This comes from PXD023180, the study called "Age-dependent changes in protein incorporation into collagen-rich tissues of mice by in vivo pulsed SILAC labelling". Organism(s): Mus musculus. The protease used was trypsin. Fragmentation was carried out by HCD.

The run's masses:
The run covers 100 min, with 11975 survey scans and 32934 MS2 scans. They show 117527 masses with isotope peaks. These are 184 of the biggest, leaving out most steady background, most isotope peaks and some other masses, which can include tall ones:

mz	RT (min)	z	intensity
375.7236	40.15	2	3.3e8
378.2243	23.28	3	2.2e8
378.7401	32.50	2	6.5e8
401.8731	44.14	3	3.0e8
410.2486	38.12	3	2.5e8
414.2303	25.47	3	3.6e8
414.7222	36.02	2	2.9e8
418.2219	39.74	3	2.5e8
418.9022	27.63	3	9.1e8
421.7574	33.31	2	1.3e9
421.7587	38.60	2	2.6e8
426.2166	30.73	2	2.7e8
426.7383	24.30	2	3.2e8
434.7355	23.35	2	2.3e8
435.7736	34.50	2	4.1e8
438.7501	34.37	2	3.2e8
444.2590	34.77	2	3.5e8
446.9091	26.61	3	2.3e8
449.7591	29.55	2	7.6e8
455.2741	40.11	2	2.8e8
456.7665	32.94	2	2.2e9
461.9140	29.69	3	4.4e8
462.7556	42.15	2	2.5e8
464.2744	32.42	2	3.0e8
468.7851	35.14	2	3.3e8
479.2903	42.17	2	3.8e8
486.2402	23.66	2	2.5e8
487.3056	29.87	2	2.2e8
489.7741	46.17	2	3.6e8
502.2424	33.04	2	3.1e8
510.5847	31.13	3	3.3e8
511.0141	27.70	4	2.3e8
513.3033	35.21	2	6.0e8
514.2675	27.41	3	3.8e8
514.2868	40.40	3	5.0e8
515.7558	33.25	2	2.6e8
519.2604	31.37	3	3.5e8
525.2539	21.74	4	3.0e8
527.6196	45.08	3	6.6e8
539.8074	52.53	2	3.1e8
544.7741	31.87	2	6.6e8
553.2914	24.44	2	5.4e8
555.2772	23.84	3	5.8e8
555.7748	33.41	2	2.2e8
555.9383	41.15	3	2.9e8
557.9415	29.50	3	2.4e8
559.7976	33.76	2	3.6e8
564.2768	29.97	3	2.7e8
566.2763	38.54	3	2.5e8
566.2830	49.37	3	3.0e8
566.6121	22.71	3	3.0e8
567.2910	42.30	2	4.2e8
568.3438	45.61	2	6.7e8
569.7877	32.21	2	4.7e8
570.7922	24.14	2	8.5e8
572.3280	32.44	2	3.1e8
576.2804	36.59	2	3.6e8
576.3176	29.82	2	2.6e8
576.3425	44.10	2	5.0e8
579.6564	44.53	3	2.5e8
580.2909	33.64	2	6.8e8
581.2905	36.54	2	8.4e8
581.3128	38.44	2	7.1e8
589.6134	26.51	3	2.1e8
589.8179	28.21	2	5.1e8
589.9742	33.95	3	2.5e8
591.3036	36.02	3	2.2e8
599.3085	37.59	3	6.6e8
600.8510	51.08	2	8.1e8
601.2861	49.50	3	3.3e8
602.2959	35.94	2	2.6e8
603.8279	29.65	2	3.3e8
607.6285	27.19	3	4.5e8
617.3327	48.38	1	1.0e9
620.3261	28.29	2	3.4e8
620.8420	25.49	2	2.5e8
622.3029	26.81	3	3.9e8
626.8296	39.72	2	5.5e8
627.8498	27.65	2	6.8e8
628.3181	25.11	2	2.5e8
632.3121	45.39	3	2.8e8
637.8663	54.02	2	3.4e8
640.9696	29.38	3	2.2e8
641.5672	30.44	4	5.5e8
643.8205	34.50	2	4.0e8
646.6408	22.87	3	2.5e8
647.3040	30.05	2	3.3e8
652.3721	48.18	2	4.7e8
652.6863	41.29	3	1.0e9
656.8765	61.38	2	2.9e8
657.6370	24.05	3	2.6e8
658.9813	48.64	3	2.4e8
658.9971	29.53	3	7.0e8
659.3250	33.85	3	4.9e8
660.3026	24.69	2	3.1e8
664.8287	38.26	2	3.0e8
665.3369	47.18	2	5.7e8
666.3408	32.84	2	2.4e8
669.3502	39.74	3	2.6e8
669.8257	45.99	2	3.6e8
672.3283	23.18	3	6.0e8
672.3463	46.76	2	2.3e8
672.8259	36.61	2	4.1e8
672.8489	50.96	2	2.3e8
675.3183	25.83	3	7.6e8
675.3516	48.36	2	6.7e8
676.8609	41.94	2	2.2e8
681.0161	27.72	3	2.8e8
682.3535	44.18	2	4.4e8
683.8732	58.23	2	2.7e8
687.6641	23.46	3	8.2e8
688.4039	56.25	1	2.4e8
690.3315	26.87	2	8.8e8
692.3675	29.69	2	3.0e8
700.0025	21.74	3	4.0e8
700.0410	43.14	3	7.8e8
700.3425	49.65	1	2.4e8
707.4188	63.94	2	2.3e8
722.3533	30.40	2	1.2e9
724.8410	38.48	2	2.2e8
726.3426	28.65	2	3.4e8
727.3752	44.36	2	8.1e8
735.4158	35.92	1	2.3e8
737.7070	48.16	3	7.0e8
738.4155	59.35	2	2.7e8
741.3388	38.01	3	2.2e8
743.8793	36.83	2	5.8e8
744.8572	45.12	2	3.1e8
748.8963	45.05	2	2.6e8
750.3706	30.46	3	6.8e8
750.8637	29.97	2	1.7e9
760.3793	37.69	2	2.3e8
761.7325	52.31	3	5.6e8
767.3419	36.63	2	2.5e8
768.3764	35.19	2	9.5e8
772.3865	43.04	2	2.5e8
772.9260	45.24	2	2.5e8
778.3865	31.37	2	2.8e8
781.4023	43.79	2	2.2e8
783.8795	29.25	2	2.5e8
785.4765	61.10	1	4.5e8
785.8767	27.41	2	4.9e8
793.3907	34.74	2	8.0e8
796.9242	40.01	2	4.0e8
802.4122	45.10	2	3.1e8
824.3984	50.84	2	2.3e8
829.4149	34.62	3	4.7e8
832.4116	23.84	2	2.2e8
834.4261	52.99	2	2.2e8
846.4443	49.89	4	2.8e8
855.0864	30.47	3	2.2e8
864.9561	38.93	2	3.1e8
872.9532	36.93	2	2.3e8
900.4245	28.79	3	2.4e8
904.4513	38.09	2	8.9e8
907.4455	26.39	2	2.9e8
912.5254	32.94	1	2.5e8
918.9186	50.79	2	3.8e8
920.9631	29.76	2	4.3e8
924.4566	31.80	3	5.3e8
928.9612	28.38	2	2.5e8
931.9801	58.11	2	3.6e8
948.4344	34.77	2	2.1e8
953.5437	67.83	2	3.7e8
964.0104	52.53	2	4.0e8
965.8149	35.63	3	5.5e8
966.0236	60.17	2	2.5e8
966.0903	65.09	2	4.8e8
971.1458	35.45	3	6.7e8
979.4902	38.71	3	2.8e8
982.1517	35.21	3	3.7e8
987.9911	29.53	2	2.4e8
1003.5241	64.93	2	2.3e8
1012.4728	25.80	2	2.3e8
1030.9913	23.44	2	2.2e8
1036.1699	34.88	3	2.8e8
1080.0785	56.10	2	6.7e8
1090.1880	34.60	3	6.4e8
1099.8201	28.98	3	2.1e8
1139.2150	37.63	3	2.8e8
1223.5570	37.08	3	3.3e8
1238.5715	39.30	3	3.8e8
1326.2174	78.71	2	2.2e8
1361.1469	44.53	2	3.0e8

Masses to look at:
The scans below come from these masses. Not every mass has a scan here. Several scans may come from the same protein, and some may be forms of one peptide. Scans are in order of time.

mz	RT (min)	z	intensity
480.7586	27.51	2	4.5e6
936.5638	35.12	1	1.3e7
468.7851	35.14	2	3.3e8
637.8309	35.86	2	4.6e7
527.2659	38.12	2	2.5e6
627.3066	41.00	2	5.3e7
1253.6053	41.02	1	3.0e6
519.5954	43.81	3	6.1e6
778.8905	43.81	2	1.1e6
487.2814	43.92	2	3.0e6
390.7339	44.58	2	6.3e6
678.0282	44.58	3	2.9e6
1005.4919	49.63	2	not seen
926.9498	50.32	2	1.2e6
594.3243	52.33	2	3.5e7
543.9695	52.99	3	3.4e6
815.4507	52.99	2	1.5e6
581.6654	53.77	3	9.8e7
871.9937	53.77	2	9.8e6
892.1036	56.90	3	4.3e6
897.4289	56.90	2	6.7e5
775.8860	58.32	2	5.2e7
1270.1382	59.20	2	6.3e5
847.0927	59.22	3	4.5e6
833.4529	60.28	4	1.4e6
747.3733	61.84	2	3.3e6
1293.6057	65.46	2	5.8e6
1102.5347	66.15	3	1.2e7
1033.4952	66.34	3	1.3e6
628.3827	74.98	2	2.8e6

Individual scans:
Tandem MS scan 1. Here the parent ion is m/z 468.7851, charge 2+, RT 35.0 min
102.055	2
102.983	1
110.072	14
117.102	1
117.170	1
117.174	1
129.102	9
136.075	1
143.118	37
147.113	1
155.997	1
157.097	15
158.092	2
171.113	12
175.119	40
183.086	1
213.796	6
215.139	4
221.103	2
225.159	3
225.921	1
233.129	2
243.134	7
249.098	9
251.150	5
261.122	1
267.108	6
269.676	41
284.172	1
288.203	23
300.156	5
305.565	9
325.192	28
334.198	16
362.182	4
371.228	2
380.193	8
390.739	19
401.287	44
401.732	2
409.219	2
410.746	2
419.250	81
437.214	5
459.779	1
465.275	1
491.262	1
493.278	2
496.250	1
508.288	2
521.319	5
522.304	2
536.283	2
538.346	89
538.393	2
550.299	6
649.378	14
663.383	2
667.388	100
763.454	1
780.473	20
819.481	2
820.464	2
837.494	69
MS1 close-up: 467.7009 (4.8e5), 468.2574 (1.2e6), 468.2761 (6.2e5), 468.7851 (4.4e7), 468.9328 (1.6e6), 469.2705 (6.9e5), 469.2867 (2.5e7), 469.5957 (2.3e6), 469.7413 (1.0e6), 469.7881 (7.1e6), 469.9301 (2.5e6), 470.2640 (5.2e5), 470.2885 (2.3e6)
Peak assignments: y1 +R 175.119; y2 +L 288.203; y3 +L 401.287; y4 +H 538.346; y4++ 269.676; y5 +E 667.388; y5++ 334.198; y6 +I 780.473; y6++ 390.739; y7 +G 837.494; y7++ 419.250; b2 +VG 157.097; b5 +IEH 536.283; y1-NH3 158.092; y4-NH3 521.319; y7-H2O 819.481; y7-NH3 820.464; a2 129.102; a5 508.288; prec-H2O++ 459.779; internal-GI-CO 143.118; internal-GI 171.113; internal-IE-CO 215.139; internal-IE 243.134; internal-EH-H2O 249.098; internal-HL 251.150; internal-EH 267.108; internal-GIE 300.156; internal-IEH-H2O 362.182; internal-IEH 380.193; internal-GIEH 437.214; internal-IEHL 493.278; imm(E) 102.055; imm(H) 110.072
Possible sequences:
1) VGIEHLLR (confident, 99%)
Protein: Collagen alpha-3(VI) chain (Col6a3, E9PWQ3)

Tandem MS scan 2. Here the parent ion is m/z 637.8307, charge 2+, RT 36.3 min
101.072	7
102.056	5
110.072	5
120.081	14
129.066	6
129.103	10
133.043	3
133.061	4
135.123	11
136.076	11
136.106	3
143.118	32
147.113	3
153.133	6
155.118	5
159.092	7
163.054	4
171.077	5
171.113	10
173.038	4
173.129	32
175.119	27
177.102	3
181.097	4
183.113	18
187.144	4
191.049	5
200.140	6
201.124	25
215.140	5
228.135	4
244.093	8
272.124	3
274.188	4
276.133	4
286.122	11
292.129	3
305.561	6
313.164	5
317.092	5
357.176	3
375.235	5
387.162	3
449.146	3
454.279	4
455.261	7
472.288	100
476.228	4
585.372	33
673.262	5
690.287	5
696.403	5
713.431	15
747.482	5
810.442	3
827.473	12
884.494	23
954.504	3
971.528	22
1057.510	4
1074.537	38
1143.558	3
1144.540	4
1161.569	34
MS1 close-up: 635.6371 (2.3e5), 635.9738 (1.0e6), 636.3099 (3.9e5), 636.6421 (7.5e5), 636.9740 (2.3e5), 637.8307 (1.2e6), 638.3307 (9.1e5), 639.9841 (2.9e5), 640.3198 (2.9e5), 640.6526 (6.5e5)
Peak assignments: y1 +R 175.119; y2 +V 274.188; y3 +T 375.235; y4 +P 472.288; y5 +L 585.372; y6 +Q 713.431; y7 +N 827.473; y8 +G 884.494; y9 +S 971.528; y10 +C 1074.537; y11 +S 1161.569; b2 +IS 201.124; b7 690.287; y4-H2O 454.279; y4-NH3 455.261; y6-NH3 696.403; y7-NH3 810.442; y9-NH3 954.504; y10-NH3 1057.510; y11-H2O 1143.558; y11-NH3 1144.540; b2-H2O 183.113; b3-H2O 286.122; b7-NH3 673.262; a2 173.129; internal-SC-CO 163.054; internal-SC-H2O 173.038; internal-SC 191.049; internal-SGNQ 387.162; imm(Q) 101.072
Possible sequences:
1) ISCSGNQLPTVR (confident, 99%)
Protein: Collagen alpha-3(VI) chain (Col6a3, E9PWQ3)

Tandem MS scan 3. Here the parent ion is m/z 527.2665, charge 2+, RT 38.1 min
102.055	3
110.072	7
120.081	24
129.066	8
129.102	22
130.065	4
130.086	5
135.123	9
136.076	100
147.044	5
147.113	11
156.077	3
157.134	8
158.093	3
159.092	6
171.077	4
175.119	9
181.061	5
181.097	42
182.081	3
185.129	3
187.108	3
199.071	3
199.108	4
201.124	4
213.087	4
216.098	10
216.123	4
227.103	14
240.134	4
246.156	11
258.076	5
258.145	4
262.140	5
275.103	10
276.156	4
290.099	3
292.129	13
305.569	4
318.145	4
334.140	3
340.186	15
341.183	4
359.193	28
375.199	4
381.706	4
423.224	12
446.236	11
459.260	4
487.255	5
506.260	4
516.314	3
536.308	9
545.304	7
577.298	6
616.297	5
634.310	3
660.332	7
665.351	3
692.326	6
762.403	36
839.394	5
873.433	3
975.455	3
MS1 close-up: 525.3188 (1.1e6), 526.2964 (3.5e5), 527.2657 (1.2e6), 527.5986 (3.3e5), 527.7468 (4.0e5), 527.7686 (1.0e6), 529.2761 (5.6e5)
Peak assignments: y1 +K 147.113; y2 +E 276.156; y3 +F 423.224; y4 +L 536.308; y5 +E 665.351; y6 +P 762.403; y6++ 381.706; b2 +YQ 292.129; y1-H2O 129.102; y1-NH3 130.086; y2-H2O 258.145; y7-NH3 873.433; b2-NH3 275.103; internal-PE-CO 199.108; internal-PE 227.103; internal-PEL 340.186; internal-PELF 487.255; internal-PELFE 616.297; imm(E) 102.055; imm(F) 120.081; imm(Y) 136.076
Possible sequences:
1) YQPELFEK (confident, 99%)
Protein: Collagen alpha-3(VI) chain (Col6a3, E9PWQ3)

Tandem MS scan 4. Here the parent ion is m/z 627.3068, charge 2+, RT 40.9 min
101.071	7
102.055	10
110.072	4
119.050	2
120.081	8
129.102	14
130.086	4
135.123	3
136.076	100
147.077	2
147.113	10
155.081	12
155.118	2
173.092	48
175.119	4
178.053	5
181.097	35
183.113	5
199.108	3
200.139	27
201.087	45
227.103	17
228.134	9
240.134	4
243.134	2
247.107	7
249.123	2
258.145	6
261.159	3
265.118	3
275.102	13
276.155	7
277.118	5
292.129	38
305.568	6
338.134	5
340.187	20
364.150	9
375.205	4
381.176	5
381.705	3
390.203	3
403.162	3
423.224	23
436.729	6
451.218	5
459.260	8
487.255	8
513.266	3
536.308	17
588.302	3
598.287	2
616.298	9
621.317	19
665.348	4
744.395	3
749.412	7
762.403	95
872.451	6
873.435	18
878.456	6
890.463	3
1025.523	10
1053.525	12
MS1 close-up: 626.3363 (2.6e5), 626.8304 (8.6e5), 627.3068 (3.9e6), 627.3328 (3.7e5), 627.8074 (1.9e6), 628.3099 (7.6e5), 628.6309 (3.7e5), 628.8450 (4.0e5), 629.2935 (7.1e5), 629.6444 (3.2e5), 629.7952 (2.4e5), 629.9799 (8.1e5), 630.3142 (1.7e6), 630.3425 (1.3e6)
Against scan 3, the neutral mass is about 200.08 Da heavier. Recurring here: scan 3's y1, y2, y3, y4, y5, y6 and y6++.
Peak assignments: y1 +K 147.113; y2 +E 276.155; y3 +F 423.224; y4 +L 536.308; y5 +E 665.348; y6 +P 762.403; y6++ 381.705; y7 +Q 890.463; y8 +Y 1053.525; b2 +AE 201.087; b3 +Y 364.150; y1-H2O 129.102; y1-NH3 130.086; y2-H2O 258.145; y6-H2O 744.395; y7-H2O 872.451; y7-NH3 873.435; y7-H2O++ 436.729; a2 173.092; internal-PE-CO 199.108; internal-PE 227.103; internal-EL 243.134; internal-FE-CO 249.123; internal-LF 261.159; internal-FE 277.118; internal-YQ 292.129; internal-PEL 340.187; internal-ELF 390.203; internal-PELF 487.255; internal-PELFE 616.298; imm(Q) 101.071; imm(E) 102.055; imm(F) 120.081; imm(Y) 136.076
Possible sequences:
1) AEYQPELFEK (confident, 99%)
Protein: Collagen alpha-3(VI) chain (Col6a3, E9PWQ3)

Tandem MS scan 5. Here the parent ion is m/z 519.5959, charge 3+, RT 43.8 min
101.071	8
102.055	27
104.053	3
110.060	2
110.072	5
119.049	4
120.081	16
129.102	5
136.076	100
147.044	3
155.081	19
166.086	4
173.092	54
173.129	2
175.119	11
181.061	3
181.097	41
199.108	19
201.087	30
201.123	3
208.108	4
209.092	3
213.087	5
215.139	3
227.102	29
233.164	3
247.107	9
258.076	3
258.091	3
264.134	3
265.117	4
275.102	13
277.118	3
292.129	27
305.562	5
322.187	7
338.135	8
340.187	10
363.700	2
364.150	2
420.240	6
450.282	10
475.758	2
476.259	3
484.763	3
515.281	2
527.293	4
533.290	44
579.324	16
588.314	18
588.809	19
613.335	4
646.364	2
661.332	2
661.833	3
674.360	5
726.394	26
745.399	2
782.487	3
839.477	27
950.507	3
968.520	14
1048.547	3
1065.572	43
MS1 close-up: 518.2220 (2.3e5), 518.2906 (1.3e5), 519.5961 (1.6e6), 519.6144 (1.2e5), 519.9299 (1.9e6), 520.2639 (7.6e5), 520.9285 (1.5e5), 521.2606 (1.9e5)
Relative to scan 4, the neutral mass is about 303.17 Da heavier. The peaks in common include scan 4's b2 and b3. Shifted by that mass: scan 4's y1 to 450.282 (y3 here), y2 to 579.324 (y4 here), y3 to 726.394 (y5 here), y4 to 839.477 (y6 here), y5 to 968.520 (y7 here).
Peak assignments: y1 +R 175.119; y2 +F 322.187; y3 +K 450.282; y4 +E 579.324; y5 +F 726.394; y5++ 363.700; y6 +L 839.477; y6++ 420.240; y7 +E 968.520; y7++ 484.763; y8 +P 1065.572; y8++ 533.290; b2 +AE 201.087; b3 +Y 364.150; y7-H2O 950.507; y7-H2O++ 475.758; y8-NH3 1048.547; y9-H2O++ 588.314; y9-NH3++ 588.809; a2 173.092; internal-PE-CO 199.108; internal-PE-H2O 209.092; internal-PE 227.102; internal-YQ-CO 264.134; internal-FE 277.118; internal-YQ 292.129; internal-PEL 340.187; imm(Q) 101.071; imm(E) 102.055; imm(F) 120.081; imm(Y) 136.076; y7-H2O++ 13C 476.259
Possible sequences:
1) AEYQPELFEKFR (confident, 99%)
Protein: Collagen alpha-3(VI) chain (Col6a3, E9PWQ3)

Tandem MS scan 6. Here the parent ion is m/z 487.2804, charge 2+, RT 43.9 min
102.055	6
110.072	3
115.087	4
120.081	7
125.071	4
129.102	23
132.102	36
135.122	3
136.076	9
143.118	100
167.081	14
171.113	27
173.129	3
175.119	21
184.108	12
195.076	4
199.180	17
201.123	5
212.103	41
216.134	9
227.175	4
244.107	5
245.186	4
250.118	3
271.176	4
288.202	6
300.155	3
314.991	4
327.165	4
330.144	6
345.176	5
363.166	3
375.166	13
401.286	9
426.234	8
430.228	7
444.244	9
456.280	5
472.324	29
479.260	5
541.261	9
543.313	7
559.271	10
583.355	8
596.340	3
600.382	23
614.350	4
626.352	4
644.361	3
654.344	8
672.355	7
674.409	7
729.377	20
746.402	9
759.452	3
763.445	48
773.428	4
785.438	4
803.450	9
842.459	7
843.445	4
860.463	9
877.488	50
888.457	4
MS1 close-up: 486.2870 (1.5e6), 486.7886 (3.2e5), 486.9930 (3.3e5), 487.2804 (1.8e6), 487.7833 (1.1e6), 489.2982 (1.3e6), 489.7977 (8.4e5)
Peak assignments: y1 +I 132.102; y2 +I 245.186; y6 674.409; y7 +E 803.450; b2 +GL 171.113; b3 +E 300.155; b6 +SKV 614.350; b7 +D 729.377; b8 +I 842.459; y2-H2O 227.175; y7-H2O 785.438; b6-H2O 596.340; a2 143.118; internal-ESK-H2O 327.165; internal-ESK 345.176; internal-SKVD 430.228; internal-ESKV 444.244; internal-KVDI 456.280; imm(E) 102.055
Possible sequences:
1) GLESKVDII (confident, 98%)
Protein: Collagen alpha-3(VI) chain (Col6a3, E9PWQ3)

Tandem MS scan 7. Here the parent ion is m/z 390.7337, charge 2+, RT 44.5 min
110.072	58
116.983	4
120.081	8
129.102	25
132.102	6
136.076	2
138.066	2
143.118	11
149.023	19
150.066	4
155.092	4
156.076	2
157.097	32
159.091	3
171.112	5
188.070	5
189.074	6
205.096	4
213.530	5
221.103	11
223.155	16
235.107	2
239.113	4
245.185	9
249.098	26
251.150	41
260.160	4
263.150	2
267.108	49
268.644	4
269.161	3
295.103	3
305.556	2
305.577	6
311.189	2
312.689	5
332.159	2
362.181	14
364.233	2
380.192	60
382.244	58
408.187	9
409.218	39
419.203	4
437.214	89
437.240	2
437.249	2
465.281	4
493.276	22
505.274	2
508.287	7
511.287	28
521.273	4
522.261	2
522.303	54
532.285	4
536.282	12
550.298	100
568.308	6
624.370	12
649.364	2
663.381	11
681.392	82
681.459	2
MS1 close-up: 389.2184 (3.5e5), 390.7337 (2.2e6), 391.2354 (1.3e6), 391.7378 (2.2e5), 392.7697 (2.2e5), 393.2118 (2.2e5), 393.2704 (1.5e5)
Relative to scan 1, the neutral mass is about 156.10 Da lighter. Shared peaks include that scan's b2 and b5. Moved by the same mass: that scan's y2 to 132.102 (y1 here), y3 to 245.185 (y2 here), y4 to 382.244 (y3 here), y5 to 511.287 (y4 here), y6 to 624.370 (y5 here).
Peak assignments: y1 +L 132.102; y2 +L 245.185; y3 +H 382.244; y4 +E 511.287; y5 +I 624.370; y5++ 312.689; y6 +G 681.392; b2 +VG 157.097; b5 +IEH 536.282; b5++ 268.644; b6 +L 649.364; y3-H2O 364.233; y4-H2O 493.276; y6-H2O 663.381; a2 129.102; a5 508.287; internal-IEH-H2O 362.181; internal-IEH 380.192; internal-GIEH 437.214; imm(H) 110.072
Possible sequences:
1) VGIEHLL (confident, 99%)
Protein: Collagen alpha-3(VI) chain (Col6a3, E9PWQ3)

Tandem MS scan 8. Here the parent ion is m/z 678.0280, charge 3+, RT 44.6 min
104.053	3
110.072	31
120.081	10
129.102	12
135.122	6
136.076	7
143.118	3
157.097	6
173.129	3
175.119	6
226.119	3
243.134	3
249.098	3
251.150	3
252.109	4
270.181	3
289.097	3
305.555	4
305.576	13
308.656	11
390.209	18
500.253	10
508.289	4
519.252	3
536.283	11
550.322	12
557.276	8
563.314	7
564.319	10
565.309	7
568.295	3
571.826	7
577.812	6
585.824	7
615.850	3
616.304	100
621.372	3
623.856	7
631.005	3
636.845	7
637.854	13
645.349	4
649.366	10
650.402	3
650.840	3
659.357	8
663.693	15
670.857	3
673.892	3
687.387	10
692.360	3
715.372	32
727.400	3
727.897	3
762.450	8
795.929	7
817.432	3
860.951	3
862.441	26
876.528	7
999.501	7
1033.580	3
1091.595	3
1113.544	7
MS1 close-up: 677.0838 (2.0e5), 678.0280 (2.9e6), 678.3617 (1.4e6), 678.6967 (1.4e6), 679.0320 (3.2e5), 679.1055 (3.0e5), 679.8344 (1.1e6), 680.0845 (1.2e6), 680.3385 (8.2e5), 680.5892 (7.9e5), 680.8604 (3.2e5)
Compared with scan 1, the neutral mass is about 1095.51 Da heavier. The peaks in common include scan 1's b2, b5 and y1. Shifted by that mass, divided by the ion's charge: that scan's y4++ to 817.432 (y14++ here).
Peak assignments: y1 +R 175.119; y4 +AGS 390.209; y5 +E 519.252; y6 +P 616.304; y6++ 308.656; y7 +V 715.372; y8 +F 862.441; y9 +H 999.501; y9++ 500.253; y10 +N 1113.544; y10++ 557.276; y12++ +LR(+0.98) 692.360; y14++ +HL 817.432; b2 +VG 157.097; b3 +I 270.181; b5 +EH 536.283; b6 +L 649.366; b7 +L 762.450; b9 +R(+0.98)N 1033.580; b10++ +H 585.824; b11++ +F 659.357; b9-H2O++ 508.289; b11-NH3++ 650.840; a2 129.102; a6 621.372; internal-IE 243.134; internal-HL 251.150; internal-NH 252.109; imm(H) 110.072; imm(F) 120.081
Possible sequences:
1) VGIEHLLR(+0.98)NHFVPEAGSR (probable, 90%)
Protein: Collagen alpha-3(VI) chain (Col6a3, E9PWQ3)

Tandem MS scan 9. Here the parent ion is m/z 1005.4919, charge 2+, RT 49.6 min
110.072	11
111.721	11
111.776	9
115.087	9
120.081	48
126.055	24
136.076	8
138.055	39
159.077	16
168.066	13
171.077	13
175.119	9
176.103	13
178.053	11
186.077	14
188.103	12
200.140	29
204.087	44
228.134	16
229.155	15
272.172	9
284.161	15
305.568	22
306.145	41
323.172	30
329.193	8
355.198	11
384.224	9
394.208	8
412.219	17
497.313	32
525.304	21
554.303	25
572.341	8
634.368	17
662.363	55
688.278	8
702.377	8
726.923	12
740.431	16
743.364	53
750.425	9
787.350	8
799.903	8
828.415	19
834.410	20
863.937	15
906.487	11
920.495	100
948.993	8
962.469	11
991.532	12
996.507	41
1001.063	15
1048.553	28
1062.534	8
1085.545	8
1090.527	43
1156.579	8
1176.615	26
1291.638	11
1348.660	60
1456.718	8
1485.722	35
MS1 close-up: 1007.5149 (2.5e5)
Peak assignments: y1 +R(+0.98) 176.103; y2 +F 323.172; y3 +A 394.208; y16++ 834.410; b2 +NI 228.134; b6 688.278; b7 +V 787.350; b10 +GKI 1085.545; b11 +A 1156.579; y1-NH3 159.077; y2-NH3 306.145; a2 200.140; imm(F) 120.081
Possible sequences:
1) NIDSEEVGKIASNSATAFR(+0.98) (probable, 90%)
Protein: Collagen alpha-3(VI) chain (Col6a3, E9PWQ3)

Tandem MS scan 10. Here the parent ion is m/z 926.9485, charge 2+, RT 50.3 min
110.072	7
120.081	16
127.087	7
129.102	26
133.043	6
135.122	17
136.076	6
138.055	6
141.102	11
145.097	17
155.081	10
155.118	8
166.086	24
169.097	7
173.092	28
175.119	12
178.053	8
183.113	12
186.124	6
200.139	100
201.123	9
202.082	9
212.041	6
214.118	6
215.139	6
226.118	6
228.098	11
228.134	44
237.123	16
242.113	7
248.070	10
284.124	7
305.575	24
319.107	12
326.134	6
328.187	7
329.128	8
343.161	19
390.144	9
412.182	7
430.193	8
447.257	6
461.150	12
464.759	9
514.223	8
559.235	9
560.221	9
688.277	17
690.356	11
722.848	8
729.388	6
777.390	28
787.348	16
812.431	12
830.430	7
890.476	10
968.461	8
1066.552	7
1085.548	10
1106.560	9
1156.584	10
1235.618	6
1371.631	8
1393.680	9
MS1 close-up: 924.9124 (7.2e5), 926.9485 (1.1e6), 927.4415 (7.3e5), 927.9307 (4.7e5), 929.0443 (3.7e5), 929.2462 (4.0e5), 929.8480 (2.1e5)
Relative to scan 9, the neutral mass is about 157.09 Da lighter. Recurring here: scan 9's b2, b6, b7, b10 and b11. Shifted by that mass: that scan's y2 to 166.086 (y1 here), y3 to 237.123 (y2 here).
Peak assignments: y1 +F 166.086; y2 +A 237.123; y11 1066.552; b2 +NI 228.134; b3 +D 343.161; b4 +S 430.193; b5 +E 559.235; b6 +E 688.277; b7 +V 787.348; b10 +GKI 1085.548; b11 +A 1156.584; b14++ +SNS 722.848; b3-NH3 326.134; b4-H2O 412.182; a2 200.139; internal-DSEE 461.150; imm(F) 120.081
Possible sequences:
1) NIDSEEVGKIASNSATAF (confident, 99%)
Protein: Collagen alpha-3(VI) chain (Col6a3, E9PWQ3)

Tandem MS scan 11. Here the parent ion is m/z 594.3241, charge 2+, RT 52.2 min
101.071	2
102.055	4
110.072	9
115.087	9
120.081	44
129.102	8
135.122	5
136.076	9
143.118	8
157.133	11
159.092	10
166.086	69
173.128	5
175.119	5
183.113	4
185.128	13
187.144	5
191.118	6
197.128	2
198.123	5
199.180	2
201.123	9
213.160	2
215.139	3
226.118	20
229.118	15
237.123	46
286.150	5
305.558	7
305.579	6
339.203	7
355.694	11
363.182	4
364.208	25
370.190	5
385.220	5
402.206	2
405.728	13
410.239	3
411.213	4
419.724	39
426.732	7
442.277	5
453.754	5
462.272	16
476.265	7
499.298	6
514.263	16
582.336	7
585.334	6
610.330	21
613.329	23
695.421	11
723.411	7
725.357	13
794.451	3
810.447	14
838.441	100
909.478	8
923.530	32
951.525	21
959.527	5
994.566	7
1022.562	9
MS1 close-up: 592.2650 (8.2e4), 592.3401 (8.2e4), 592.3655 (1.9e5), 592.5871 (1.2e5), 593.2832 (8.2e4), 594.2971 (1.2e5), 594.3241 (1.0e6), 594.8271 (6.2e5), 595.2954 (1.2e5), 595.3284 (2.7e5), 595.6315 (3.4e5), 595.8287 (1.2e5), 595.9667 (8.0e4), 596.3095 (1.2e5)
Peak assignments: y1 +F 166.086; y2 +A 237.123; y8 959.527; b2 +LD 229.118; b4 +ER 514.263; b5 +V 613.329; b6++ +P 355.694; b7 +Q 838.441; b7++ 419.724; b8 +I 951.525; b8++ 476.265; b9 +A 1022.562; b7-NH3++ 411.213; a2 201.123; a5 585.334; a7 810.447; a8 923.530; a9 994.566; internal-IA-CO 157.133; internal-IA 185.128; internal-VP 197.128; internal-PQ-CO 198.123; internal-PQ 226.118; internal-ER 286.150; internal-PQI 339.203; internal-ERV 385.220; internal-PQIA 410.239; imm(Q) 101.071; imm(E) 102.055; imm(F) 120.081
Possible sequences:
1) LDERVPQIAF (confident, 99%)
Protein: Collagen alpha-3(VI) chain (Col6a3, E9PWQ3)

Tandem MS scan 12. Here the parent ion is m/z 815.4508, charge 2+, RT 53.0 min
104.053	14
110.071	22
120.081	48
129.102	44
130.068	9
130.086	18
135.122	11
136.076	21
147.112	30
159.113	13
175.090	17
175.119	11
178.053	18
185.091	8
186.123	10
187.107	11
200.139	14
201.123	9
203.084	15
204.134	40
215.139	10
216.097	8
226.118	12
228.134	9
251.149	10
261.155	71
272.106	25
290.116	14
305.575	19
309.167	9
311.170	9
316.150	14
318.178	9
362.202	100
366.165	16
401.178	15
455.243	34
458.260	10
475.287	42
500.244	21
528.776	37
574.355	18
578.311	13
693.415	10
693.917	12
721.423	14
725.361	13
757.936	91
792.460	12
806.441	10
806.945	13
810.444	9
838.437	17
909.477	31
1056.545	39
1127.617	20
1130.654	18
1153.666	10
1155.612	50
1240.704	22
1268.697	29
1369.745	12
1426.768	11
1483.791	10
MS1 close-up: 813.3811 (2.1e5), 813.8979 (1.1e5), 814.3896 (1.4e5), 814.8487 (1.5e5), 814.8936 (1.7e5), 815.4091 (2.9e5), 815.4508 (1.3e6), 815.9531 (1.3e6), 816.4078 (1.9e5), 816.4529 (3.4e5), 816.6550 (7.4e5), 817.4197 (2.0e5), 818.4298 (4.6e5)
Peak assignments: y1 +K 147.112; y2 +G 204.134; y3 +G 261.155; y4 +T 362.202; y5 +I 475.287; y6 +V 574.355; y7 +F 721.423; y8 +A 792.460; y11 +PQI 1130.654; y13++ +RV 693.415; y14++ +E 757.936; b3 +DER 401.178; b4 +V 500.244; b6 +PQ 725.361; b7 +I 838.437; b8 +A 909.477; b8++ 455.243; b9 +F 1056.545; b9++ 528.776; b10 +V 1155.612; b10++ 578.311; b11 +I 1268.697; b12 +T 1369.745; b13 +G 1426.768; b14 +G 1483.791; y1-H2O 129.102; y1-NH3 130.086; y2-H2O 186.123; y2-NH3 187.107; y5-NH3 458.260; a7 810.444; a10 1127.617; a11 1240.704; prec-H2O++ 806.441; internal-IT 215.139; internal-TGG 216.097; internal-PQ 226.118; internal-AFV 318.178; imm(F) 120.081; y13++ 13C 693.917; prec-H2O++ 13C 806.945
Possible sequences:
1) DERVPQIAFVITGGK (confident, 99%)
Protein: Collagen alpha-3(VI) chain (Col6a3, E9PWQ3)

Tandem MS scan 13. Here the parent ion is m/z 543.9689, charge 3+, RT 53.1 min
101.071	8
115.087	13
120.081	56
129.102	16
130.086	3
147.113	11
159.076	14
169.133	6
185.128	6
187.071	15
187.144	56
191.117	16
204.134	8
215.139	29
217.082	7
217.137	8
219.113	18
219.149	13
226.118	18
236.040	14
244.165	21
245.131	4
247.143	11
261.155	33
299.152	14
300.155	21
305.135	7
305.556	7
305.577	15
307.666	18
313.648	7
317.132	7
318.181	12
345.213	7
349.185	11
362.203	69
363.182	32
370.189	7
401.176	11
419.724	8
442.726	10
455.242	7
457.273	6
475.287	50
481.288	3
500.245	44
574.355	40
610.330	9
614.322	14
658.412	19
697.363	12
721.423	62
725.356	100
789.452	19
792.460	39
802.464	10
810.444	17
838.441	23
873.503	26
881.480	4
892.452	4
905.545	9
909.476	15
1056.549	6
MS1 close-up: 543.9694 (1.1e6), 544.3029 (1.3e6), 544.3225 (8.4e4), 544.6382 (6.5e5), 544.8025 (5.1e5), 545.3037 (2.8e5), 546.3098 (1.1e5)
Same neutral mass as scan 12, at another charge and at about the same time. Shared peaks include scan 12's y1, y2, y3, y4, y5, y6, y7 and y8.
Peak assignments: y1 +K 147.113; y2 +G 204.134; y3 +G 261.155; y4 +T 362.203; y5 +I 475.287; y6 +V 574.355; y7 +F 721.423; y8 +A 792.460; y9 +I 905.545; b3 +DER 401.176; b4 +V 500.245; b5++ +P 299.152; b6 +Q 725.356; b6++ 363.182; b7 +I 838.441; b7++ 419.724; b8 +A 909.476; b8++ 455.242; b9 +F 1056.549; y1-H2O 129.102; y1-NH3 130.086; y5-H2O 457.273; b8-NH3 892.452; a2 217.082; a6 697.363; a7 810.444; a8 881.480; internal-TG 159.076; internal-IA 185.128; internal-IT-CO 187.144; internal-AF-CO 191.117; internal-IT 215.139; internal-AF 219.113; internal-FV-CO 219.149; internal-PQ 226.118; internal-FV 247.143; internal-AFV 318.181; internal-RVPQ 481.288; imm(Q) 101.071; imm(F) 120.081
Possible sequences:
1) DERVPQIAFVITGGK (confident, 99%)
Protein: Collagen alpha-3(VI) chain (Col6a3, E9PWQ3)

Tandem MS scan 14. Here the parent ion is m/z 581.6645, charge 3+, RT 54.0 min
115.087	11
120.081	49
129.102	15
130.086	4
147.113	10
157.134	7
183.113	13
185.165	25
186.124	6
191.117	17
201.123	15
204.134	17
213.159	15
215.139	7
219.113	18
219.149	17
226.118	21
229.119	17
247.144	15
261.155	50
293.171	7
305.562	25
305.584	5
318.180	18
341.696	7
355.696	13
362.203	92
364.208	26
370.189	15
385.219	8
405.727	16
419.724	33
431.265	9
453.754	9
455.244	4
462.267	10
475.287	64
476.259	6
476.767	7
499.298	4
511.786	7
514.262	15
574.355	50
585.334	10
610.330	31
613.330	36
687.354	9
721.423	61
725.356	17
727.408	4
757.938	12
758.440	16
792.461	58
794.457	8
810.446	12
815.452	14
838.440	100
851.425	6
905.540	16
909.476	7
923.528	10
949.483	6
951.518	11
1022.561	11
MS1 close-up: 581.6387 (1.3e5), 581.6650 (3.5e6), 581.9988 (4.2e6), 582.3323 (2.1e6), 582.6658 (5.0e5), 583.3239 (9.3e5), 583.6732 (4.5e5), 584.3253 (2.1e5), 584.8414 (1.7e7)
Relative to scan 12, the neutral mass is about 113.08 Da heavier. Shared peaks include scan 12's y2, y3, y4, y5, y6, y7, y8 and y14++. Shifted by that mass: scan 12's b3 to 514.262 (b4 here), b4 to 613.330 (b5 here), b6 to 838.440 (b7 here), b7 to 951.518 (b8 here), b8 to 1022.561 (b9 here).
Peak assignments: y1 +K 147.113; y2 +G 204.134; y3 +G 261.155; y4 +T 362.203; y5 +I 475.287; y6 +V 574.355; y7 +F 721.423; y8 +A 792.461; y9 +I 905.540; y14++ 757.938; y15++ +D 815.452; b2 +LD 229.119; b4 +ER 514.262; b5 +V 613.330; b6++ +P 355.696; b7 +Q 838.440; b7++ 419.724; b8 +I 951.518; b9 +A 1022.561; b9++ 511.786; y1-H2O 129.102; y1-NH3 130.086; y2-H2O 186.124; a2 201.123; a5 585.334; a7 810.446; a8 923.528; internal-VI-CO 185.165; internal-AF-CO 191.117; internal-VI 213.159; internal-IT 215.139; internal-AF 219.113; internal-FV-CO 219.149; internal-PQ 226.118; internal-FV 247.144; internal-AFV 318.180; internal-ERV 385.219; internal-IAFV 431.265; imm(F) 120.081; y14++ 13C 758.440
Possible sequences:
1) LDERVPQIAFVITGGK (confident, 99%)
Protein: Collagen alpha-3(VI) chain (Col6a3, E9PWQ3)

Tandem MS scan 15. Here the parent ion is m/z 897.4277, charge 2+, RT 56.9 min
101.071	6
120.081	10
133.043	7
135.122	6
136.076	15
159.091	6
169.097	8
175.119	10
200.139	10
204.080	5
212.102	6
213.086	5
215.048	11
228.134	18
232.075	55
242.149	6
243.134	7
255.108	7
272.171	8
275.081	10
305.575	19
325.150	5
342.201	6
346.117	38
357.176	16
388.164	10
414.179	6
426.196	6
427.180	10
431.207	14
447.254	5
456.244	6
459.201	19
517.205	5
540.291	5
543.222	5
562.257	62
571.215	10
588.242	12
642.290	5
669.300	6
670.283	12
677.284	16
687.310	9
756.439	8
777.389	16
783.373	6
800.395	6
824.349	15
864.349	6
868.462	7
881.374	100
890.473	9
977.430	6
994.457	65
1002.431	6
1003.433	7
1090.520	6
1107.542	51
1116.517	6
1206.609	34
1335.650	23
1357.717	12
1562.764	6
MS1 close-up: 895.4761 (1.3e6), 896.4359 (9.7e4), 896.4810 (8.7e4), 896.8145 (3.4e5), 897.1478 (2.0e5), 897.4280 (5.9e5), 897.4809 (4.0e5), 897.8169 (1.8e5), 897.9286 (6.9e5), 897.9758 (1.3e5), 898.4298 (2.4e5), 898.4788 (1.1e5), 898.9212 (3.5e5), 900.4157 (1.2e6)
Peak assignments: y5 562.257; y6 +D 677.284; y7 +F 824.349; y8 +G 881.374; y9 +L 994.457; y10 +I 1107.542; y11 +V 1206.609; y12 +E 1335.650; b2 +AC(+57.02) 232.075; b3 +N 346.117; b4 +L 459.201; b5 +E 588.242; b6 +V 687.310; b7 +I 800.395; y8-NH3 864.349; y9-NH3 977.430; y10-NH3 1090.520; b5-NH3 571.215; b6-H2O 669.300; b6-NH3 670.283; b7-NH3 783.373; a2 204.080; a4 431.207; internal-NL-CO 200.139; internal-NL 228.134; internal-LE 243.134; internal-C(+57.02)N 275.081; internal-LEV 342.201; internal-NLE 357.176; internal-C(+57.02)NL 388.164; internal-NLEV 456.244; internal-C(+57.02)NLE 517.205; imm(Q) 101.071; imm(F) 120.081; imm(C(cam)) 133.043
Possible sequences:
1) AC(+57.02)NLEVILGFDGSRDQ (confident, 99%)
Protein: Collagen alpha-3(VI) chain (Col6a3, E9PWQ3)

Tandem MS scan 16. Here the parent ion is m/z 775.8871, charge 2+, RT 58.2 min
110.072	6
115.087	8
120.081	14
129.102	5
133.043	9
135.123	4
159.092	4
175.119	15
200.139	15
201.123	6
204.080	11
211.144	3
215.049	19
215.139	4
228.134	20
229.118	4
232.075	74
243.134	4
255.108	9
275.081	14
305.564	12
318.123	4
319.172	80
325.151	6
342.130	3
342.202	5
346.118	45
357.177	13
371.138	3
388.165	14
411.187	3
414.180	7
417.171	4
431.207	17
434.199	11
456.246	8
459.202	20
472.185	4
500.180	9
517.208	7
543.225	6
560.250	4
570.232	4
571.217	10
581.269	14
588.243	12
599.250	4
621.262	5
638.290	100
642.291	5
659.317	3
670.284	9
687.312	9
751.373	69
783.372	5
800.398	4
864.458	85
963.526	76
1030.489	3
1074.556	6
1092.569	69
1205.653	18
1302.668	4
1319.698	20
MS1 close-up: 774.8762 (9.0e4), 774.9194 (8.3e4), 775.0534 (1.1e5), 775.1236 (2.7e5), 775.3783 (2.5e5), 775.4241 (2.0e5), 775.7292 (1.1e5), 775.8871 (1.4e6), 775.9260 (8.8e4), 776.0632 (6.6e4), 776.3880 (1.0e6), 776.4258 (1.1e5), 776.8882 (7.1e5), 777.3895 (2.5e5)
Compared with scan 15, the neutral mass is about 243.08 Da lighter. The peaks in common include scan 15's b2, b3, b4, b5, b6 and b7. Moved by the same mass: scan 15's y5 to 319.172 (y3 here), y6 to 434.199 (y4 here), y7 to 581.269 (y5 here), y8 to 638.290 (y6 here), y9 to 751.373 (y7 here).
Peak assignments: y1 +R 175.119; y3 +GS 319.172; y4 +D 434.199; y5 +F 581.269; y6 +G 638.290; y7 +L 751.373; y8 +I 864.458; y9 +V 963.526; y10 +E 1092.569; y11 +L 1205.653; y12 +N 1319.698; b2 +AC(+57.02) 232.075; b3 +N 346.118; b4 +L 459.202; b5 +E 588.243; b6 +V 687.312; b7 +I 800.398; y4-NH3 417.171; y6-NH3 621.262; y10-H2O 1074.556; y12-NH3 1302.668; b5-H2O 570.232; b5-NH3 571.217; b6-NH3 670.284; b7-NH3 783.372; a2 204.080; a3 318.123; a4 431.207; a5 560.250; a6 659.317; internal-NL-CO 200.139; internal-EV-CO 201.123; internal-LE-CO 215.139; internal-NL 228.134; internal-EV 229.118; internal-LE 243.134; internal-C(+57.02)N 275.081; internal-LEV 342.202; internal-NLE 357.177; internal-C(+57.02)NL 388.165; internal-NLEV 456.246; internal-C(+57.02)NLE 517.208; imm(F) 120.081; imm(C(cam)) 133.043
Possible sequences:
1) AC(+57.02)NLEVILGFDGSR (confident, 99%)
Protein: Collagen alpha-3(VI) chain (Col6a3, E9PWQ3)

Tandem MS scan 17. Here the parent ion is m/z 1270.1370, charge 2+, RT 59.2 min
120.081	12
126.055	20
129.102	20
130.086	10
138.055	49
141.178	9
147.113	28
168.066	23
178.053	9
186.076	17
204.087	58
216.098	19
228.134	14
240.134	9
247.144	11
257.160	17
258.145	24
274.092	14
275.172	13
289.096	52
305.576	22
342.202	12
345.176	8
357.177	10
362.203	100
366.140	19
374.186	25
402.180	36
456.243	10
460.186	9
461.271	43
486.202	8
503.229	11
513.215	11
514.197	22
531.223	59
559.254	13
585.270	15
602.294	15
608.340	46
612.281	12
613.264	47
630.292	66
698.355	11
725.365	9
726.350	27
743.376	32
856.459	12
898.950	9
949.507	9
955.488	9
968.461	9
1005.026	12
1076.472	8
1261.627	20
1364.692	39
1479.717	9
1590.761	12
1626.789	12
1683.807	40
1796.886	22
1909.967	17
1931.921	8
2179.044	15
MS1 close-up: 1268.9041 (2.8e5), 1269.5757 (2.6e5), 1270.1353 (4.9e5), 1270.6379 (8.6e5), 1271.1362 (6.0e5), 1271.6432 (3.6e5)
Peak assignments: y1 +K 147.113; y2 +Q 275.172; y3 +S 362.203; y4 +V 461.271; y5 +F 608.340; y8 +QNV 949.507; y12 1364.692; y13 +D 1479.717; y14 +F 1626.789; y15 +G 1683.807; y16 +L 1796.886; y16++ 898.950; y17 +I 1909.967; y17++ 955.488; y18++ +V 1005.026; b3 +ACN 289.096; b4 +L 402.180; b5 +E 531.223; b6 +V 630.292; b7 +I 743.376; b8 +L 856.459; b15 1590.761; b18 +QNV 1931.921; y1-H2O 129.102; y1-NH3 130.086; y2-H2O 257.160; y2-NH3 258.145; y3-NH3 345.176; b5-H2O 513.215; b5-NH3 514.197; b6-H2O 612.281; b6-NH3 613.264; b7-H2O 725.365; b7-NH3 726.350; a4 374.186; a5 503.229; a6 602.294; prec-NH3++ 1261.627; internal-SQ 216.098; internal-NL 228.134; internal-VF 247.144; internal-LEV 342.202; internal-NLE 357.177; internal-NLEV 456.243; internal-CNLE 460.186; imm(F) 120.081
Possible sequences:
1) ACNLEVILGFDGSRDQNVFVSQK (confident, 99%)
Protein: Collagen alpha-3(VI) chain (Col6a3, E9PWQ3)

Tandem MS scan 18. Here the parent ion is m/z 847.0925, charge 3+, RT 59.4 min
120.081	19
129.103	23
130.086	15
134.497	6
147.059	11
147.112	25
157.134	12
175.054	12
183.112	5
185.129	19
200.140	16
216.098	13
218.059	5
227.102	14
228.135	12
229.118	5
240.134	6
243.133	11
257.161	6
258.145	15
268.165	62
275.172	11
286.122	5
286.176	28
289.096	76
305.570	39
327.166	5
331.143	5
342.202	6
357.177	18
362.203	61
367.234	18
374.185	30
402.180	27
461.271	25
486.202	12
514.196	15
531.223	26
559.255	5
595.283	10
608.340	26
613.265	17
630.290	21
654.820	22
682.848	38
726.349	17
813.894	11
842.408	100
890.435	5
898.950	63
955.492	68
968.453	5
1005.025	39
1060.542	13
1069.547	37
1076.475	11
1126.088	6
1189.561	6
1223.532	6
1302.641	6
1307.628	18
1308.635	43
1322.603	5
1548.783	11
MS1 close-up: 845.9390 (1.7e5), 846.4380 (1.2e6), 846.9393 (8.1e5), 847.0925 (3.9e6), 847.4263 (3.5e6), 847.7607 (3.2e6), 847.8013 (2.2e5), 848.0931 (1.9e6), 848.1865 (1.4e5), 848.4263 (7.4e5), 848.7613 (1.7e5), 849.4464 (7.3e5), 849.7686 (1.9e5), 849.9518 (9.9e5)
The same neutral mass as scan 17, at another charge and at about the same time. Shared peaks include that scan's y1, y2, y3, y4, y5, y16++, y17++ and y18++.
Peak assignments: y1 +K 147.112; y2 +Q 275.172; y3 +S 362.203; y4 +V 461.271; y5 +F 608.340; y12++ 682.848; y14++ +FD 813.894; y15++ +G 842.408; y16++ +L 898.950; y17++ +I 955.492; y18++ +V 1005.025; y19++ +E 1069.547; y20++ +L 1126.088; b2 +AC 175.054; b3 +N 289.096; b4 +L 402.180; b5 +E 531.223; b6 +V 630.290; b10 1060.542; y1-H2O 129.103; y1-NH3 130.086; y2-H2O 257.161; y2-NH3 258.145; y16-NH3++ 890.435; b5-NH3 514.196; b6-NH3 613.265; b7-NH3 726.349; a2 147.059; a4 374.185; internal-NL-CO 200.140; internal-SQ 216.098; internal-CN 218.059; internal-NL 228.135; internal-EV 229.118; internal-LE 243.133; internal-CNL 331.143; internal-LEV 342.202; internal-NLE 357.177; imm(F) 120.081
Possible sequences:
1) ACNLEVILGFDGSRDQNVFVSQK (confident, 99%)
Protein: Collagen alpha-3(VI) chain (Col6a3, E9PWQ3)

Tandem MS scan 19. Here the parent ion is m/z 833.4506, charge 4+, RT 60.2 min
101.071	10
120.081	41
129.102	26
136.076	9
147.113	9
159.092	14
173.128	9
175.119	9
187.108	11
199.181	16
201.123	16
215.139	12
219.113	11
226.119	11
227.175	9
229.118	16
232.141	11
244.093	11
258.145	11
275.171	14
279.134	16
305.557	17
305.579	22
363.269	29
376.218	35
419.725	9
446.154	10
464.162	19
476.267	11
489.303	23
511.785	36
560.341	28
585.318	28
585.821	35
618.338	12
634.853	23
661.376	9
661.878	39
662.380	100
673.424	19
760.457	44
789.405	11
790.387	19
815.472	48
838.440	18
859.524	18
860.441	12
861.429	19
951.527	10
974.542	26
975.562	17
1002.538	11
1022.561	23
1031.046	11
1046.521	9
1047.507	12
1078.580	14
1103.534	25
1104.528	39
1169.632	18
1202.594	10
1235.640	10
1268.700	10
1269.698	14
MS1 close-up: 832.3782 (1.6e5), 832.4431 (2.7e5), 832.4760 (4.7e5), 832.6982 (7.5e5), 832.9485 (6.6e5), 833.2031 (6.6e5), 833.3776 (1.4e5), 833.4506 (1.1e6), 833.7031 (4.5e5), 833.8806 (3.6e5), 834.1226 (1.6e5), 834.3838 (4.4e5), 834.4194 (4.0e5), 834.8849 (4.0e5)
Peak assignments: y1 +K 147.113; y2 +Q 275.171; y3 +T 376.218; y4 +L 489.303; y5 +A 560.341; y6 +L 673.424; y7 +S 760.457; y8 +V 859.524; b2 +LD 229.118; b7 838.440; b7++ 419.725; b8 +I 951.527; b8++ 476.267; b9 +A 1022.561; b9++ 511.785; b10 +F 1169.632; b10++ 585.318; b11 +V 1268.700; b11++ 634.853; y1-H2O 129.102; y2-NH3 258.145; a2 201.123; imm(Q) 101.071; imm(F) 120.081; b10++ 13C 585.821; b11 13C 1269.698
Possible sequences:
1) LDERVPQIAFVITGGKSVEDAQDVSLALTQK with an M+3 precursor (possible, 55%)
2) LDERVPQIAFVITGGKSVEDAQ(+0.98)DVSLALTQK with an M+2 precursor (possible, 45%)
Either deamidation, or the instrument picked a heavier isotope.
Protein: Collagen alpha-3(VI) chain (Col6a3, E9PWQ3)

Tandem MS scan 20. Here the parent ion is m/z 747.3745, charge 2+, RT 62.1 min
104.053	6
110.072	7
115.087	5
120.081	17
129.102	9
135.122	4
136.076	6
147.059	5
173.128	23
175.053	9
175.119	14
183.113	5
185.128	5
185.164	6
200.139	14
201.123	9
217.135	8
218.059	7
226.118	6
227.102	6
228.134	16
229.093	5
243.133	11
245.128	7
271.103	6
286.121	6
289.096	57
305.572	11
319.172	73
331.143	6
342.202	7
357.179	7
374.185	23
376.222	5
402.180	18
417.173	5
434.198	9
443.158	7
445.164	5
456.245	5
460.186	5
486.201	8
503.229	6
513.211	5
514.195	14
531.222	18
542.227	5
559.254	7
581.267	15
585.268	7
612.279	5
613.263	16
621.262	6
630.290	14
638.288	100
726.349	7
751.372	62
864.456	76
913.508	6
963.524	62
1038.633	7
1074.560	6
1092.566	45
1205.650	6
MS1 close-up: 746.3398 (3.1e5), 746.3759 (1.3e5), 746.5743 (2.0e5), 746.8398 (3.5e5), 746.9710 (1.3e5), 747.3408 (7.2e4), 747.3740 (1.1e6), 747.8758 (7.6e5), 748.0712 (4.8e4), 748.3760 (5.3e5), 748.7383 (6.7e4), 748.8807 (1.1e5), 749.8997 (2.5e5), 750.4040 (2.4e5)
Compared with scan 16, this peptide measures about 57.03 Da lighter. The peaks in common include that scan's y4, y5, y6, y7, y8, y9, y10 and y11. Moved by the same mass: that scan's b2 to 175.053, b3 to 289.096, b4 to 402.180, b5 to 531.222, b6 to 630.290.
Peak assignments: y1 +R 175.119; y3 +GS 319.172; y4 +D 434.198; y5 +F 581.267; y6 +G 638.288; y7 +L 751.372; y8 +I 864.456; y9 +V 963.524; y10 +E 1092.566; y11 +L 1205.650; b2 +AC 175.053; b3 +N 289.096; b4 +L 402.180; b5 +E 531.222; b6 +V 630.290; y4-NH3 417.173; y6-NH3 621.262; y10-H2O 1074.560; b5-H2O 513.211; b5-NH3 514.195; b6-H2O 612.279; b6-NH3 613.263; b7-NH3 726.349; a2 147.059; a4 374.185; a5 503.229; internal-NL-CO 200.139; internal-CN 218.059; internal-NL 228.134; internal-LE 243.133; internal-CNL 331.143; internal-LEV 342.202; internal-NLEV 456.245; internal-CNLE 460.186; imm(F) 120.081
Possible sequences:
1) ACNLEVILGFDGSR (confident, 99%)
Protein: Collagen alpha-3(VI) chain (Col6a3, E9PWQ3)

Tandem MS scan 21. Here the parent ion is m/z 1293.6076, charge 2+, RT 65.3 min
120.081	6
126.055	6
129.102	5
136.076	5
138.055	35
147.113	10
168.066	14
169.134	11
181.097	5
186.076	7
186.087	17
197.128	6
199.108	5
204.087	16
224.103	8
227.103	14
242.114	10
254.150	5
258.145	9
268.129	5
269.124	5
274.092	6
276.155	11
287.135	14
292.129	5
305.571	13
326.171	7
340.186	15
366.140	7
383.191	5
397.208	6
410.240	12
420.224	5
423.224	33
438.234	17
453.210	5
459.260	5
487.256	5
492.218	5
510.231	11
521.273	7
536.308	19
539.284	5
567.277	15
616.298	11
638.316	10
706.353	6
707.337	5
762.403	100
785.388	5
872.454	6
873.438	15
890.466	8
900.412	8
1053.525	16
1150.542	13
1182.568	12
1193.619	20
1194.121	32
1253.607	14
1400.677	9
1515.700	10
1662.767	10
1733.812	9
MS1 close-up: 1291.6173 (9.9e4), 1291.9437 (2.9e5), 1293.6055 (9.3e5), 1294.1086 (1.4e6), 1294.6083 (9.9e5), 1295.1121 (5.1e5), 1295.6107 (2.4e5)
Compared with scan 4, the neutral mass is about 1332.60 Da heavier. Recurring here: scan 4's y1, y2, y3, y4, y6, y7 and y8.
Peak assignments: y1 +K 147.113; y2 +E 276.155; y3 +F 423.224; y4 +L 536.308; y6 +PE 762.403; y7 +Q 890.466; y8 +Y 1053.525; y9 +E 1182.568; y10 +A 1253.607; y11 +F 1400.677; y12 +D 1515.700; y13 +F 1662.767; y14 +A 1733.812; y20++ 1150.542; b2 +AN 186.087; b3 +T 287.135; y1-H2O 129.102; y2-H2O 258.145; y7-H2O 872.454; y7-NH3 873.438; b3-H2O 269.124; b5-H2O 453.210; b6-H2O 510.231; b8-H2O 706.353; b8-NH3 707.337; internal-PV-CO 169.134; internal-TP-H2O 181.097; internal-PV 197.128; internal-TP 199.108; internal-PSG-H2O 224.103; internal-PE 227.103; internal-PSG 242.114; internal-GPV 254.150; internal-YQ 292.129; internal-PVE 326.171; internal-PEL 340.186; internal-GPVE 383.191; internal-PVEA 397.208; internal-PSGPV 438.234; internal-PELF 487.256; internal-PSGPVE 567.277; internal-PELFE 616.298; imm(F) 120.081; imm(Y) 136.076
Possible sequences:
1) ANTPSGPVEAFDFAEYQPELFEK (confident, 99%)
Protein: Collagen alpha-3(VI) chain (Col6a3, E9PWQ3)

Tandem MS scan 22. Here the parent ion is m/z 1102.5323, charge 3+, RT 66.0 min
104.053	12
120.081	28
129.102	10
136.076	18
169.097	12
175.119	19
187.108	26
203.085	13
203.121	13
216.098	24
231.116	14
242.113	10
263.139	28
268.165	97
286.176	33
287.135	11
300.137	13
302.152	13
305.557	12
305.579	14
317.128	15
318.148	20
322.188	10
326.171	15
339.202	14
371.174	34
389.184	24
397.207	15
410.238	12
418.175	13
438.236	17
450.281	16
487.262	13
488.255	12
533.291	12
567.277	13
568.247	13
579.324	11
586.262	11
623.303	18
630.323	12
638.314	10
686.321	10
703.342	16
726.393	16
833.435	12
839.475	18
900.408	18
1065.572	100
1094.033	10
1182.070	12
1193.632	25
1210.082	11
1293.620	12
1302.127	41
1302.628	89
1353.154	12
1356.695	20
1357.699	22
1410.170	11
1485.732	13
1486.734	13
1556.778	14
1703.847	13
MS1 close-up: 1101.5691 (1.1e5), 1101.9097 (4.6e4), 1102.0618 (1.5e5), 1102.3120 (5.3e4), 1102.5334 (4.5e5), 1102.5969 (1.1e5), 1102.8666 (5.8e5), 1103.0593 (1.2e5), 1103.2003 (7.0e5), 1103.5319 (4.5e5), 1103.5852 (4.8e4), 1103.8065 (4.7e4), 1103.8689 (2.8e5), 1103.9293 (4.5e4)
Relative to scan 5, this peptide measures about 1748.81 Da heavier. Recurring here: scan 5's y1, y2, y3, y4, y5, y6, y8 and y8++.
Peak assignments: y1 +R 175.119; y2 +F 322.188; y3 +K 450.281; y4 +E 579.324; y5 +F 726.393; y6 +L 839.475; y8 +PE 1065.572; y8++ 533.291; y9 +Q 1193.632; y10 +Y 1356.695; y11 +E 1485.732; y12 +A 1556.778; y13 +F 1703.847; y20++ 1210.082; y22++ +PS 1302.127; b2 +VS 187.108; b3 +V 286.176; b5 +MA 488.255; b7 +NT 703.342; y22-NH3++ 1293.620; b2-H2O 169.097; b3-H2O 268.165; b7-NH3 686.321; internal-MA 203.085; internal-VM-CO 203.121; internal-NT 216.098; internal-VM 231.116; internal-PSG 242.113; internal-ANT 287.135; internal-SVM-H2O 300.137; internal-VMA 302.152; internal-MAN 317.128; internal-SVM 318.148; internal-PVE 326.171; internal-YQP 389.184; internal-PVEA 397.207; internal-MANT 418.175; internal-PSGPV 438.236; internal-PSGPVE 567.277; imm(M) 104.053; imm(F) 120.081; imm(Y) 136.076; y22++ 13C 1302.628; y10 13C 1357.699; y11 13C 1486.734
Possible sequences:
1) VSVMANTPSGPVEAFDFAEYQPELFEKFR (confident, 99%)
Protein: Collagen alpha-3(VI) chain (Col6a3, E9PWQ3)

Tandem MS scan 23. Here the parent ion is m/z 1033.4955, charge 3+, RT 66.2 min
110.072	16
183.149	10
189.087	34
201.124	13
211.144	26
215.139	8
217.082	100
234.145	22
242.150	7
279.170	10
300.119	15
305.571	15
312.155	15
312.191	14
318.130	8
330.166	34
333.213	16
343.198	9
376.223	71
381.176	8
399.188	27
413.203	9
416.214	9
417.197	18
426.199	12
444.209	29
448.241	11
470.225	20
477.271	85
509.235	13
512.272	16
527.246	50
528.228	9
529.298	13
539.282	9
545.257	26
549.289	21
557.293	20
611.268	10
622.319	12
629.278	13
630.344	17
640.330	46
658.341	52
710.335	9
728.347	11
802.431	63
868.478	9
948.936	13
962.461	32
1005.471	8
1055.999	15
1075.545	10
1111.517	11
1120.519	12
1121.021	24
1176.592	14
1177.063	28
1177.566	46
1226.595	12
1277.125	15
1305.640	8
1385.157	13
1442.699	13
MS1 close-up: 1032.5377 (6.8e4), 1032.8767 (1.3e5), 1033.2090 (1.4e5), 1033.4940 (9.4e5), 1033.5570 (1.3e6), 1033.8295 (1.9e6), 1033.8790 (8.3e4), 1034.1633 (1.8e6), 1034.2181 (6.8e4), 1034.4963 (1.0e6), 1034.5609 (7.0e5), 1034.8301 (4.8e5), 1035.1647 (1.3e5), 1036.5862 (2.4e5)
Peak assignments: y2 +SK 234.145; y3 +V 333.213; y4 +D 448.241; y5 +T 549.289; y8 +PGV 802.431; y9 +C(+57.02) 962.461; y10 +L 1075.545; y11 +T 1176.592; y12 +E 1305.640; y13 +H 1442.699; y17++ 948.936; y18++ +L 1005.471; y19++ +T 1055.999; y20++ +E 1120.519; y21++ +L 1177.063; y22++ +V 1226.595; y23++ +T 1277.125; y25++ +SE 1385.157; b2 +SE 217.082; b3 +L 330.166; b4 +S 417.197; y6-H2O 630.344; y20-H2O++ 1111.517; b3-H2O 312.155; b4-H2O 399.188; b5-H2O 528.228; b6-H2O 629.278; b7-H2O 728.347; a2 189.087; internal-LS 201.124; internal-TL 215.139; internal-SET-H2O 300.119; internal-SET 318.130; internal-PGVTD 470.225; imm(H) 110.072; y20++ 13C 1121.021; y21++ 13C 1177.566
Possible sequences:
1) SELSETVLETLHDAMHETLC(+57.02)PGVTDVSK (confident, 99%)
Protein: Collagen alpha-3(VI) chain (Col6a3, E9PWQ3)

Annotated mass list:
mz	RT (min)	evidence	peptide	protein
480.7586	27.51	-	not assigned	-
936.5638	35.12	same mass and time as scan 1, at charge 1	VGIEHLLR	Col6a3
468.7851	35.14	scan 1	VGIEHLLR	Col6a3
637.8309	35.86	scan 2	ISCSGNQLPTVR	Col6a3
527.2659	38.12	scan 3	YQPELFEK	Col6a3
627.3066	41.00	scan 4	AEYQPELFEK	Col6a3
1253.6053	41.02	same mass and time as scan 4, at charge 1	AEYQPELFEK	Col6a3
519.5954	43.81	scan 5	AEYQPELFEKFR	Col6a3
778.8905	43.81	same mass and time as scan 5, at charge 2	AEYQPELFEKFR	Col6a3
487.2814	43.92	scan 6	GLESKVDII	Col6a3
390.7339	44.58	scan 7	VGIEHLL	Col6a3
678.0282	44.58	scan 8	VGIEHLLR(+0.98)NHFVPEAGSR	Col6a3
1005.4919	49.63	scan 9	NIDSEEVGKIASNSATAFR(+0.98)	Col6a3
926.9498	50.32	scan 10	NIDSEEVGKIASNSATAF	Col6a3
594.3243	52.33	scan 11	LDERVPQIAF	Col6a3
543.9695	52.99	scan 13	DERVPQIAFVITGGK	Col6a3
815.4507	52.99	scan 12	DERVPQIAFVITGGK	Col6a3
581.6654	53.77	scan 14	LDERVPQIAFVITGGK	Col6a3
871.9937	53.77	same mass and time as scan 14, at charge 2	LDERVPQIAFVITGGK	Col6a3
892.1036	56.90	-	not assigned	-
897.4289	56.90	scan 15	AC(+57.02)NLEVILGFDGSRDQ	Col6a3
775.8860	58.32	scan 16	AC(+57.02)NLEVILGFDGSR	Col6a3
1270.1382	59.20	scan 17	ACNLEVILGFDGSRDQNVFVSQK	Col6a3
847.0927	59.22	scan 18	ACNLEVILGFDGSRDQNVFVSQK	Col6a3
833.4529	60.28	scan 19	LDERVPQIAFVITGGKSVEDAQDVSLALTQK with an M+3 precursor (uncertain)	Col6a3
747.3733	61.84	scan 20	ACNLEVILGFDGSR	Col6a3
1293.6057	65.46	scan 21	ANTPSGPVEAFDFAEYQPELFEK	Col6a3
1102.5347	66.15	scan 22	VSVMANTPSGPVEAFDFAEYQPELFEKFR	Col6a3
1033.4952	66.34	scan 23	SELSETVLETLHDAMHETLC(+57.02)PGVTDVSK	Col6a3
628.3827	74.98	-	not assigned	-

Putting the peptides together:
- Scans 1, 2, 3, 4, 5, 6, 7, 8, 9, 10, 11, 12, 13, 14, 15, 16, 17, 18, 19, 20, 21, 22 and 23: 20 peptides of Collagen alpha-3(VI) chain (Col6a3, E9PWQ3). These scans cover residues 1718-1766, 1777-1795, 1803-1862 and 1872-1912 of its 3284 residues.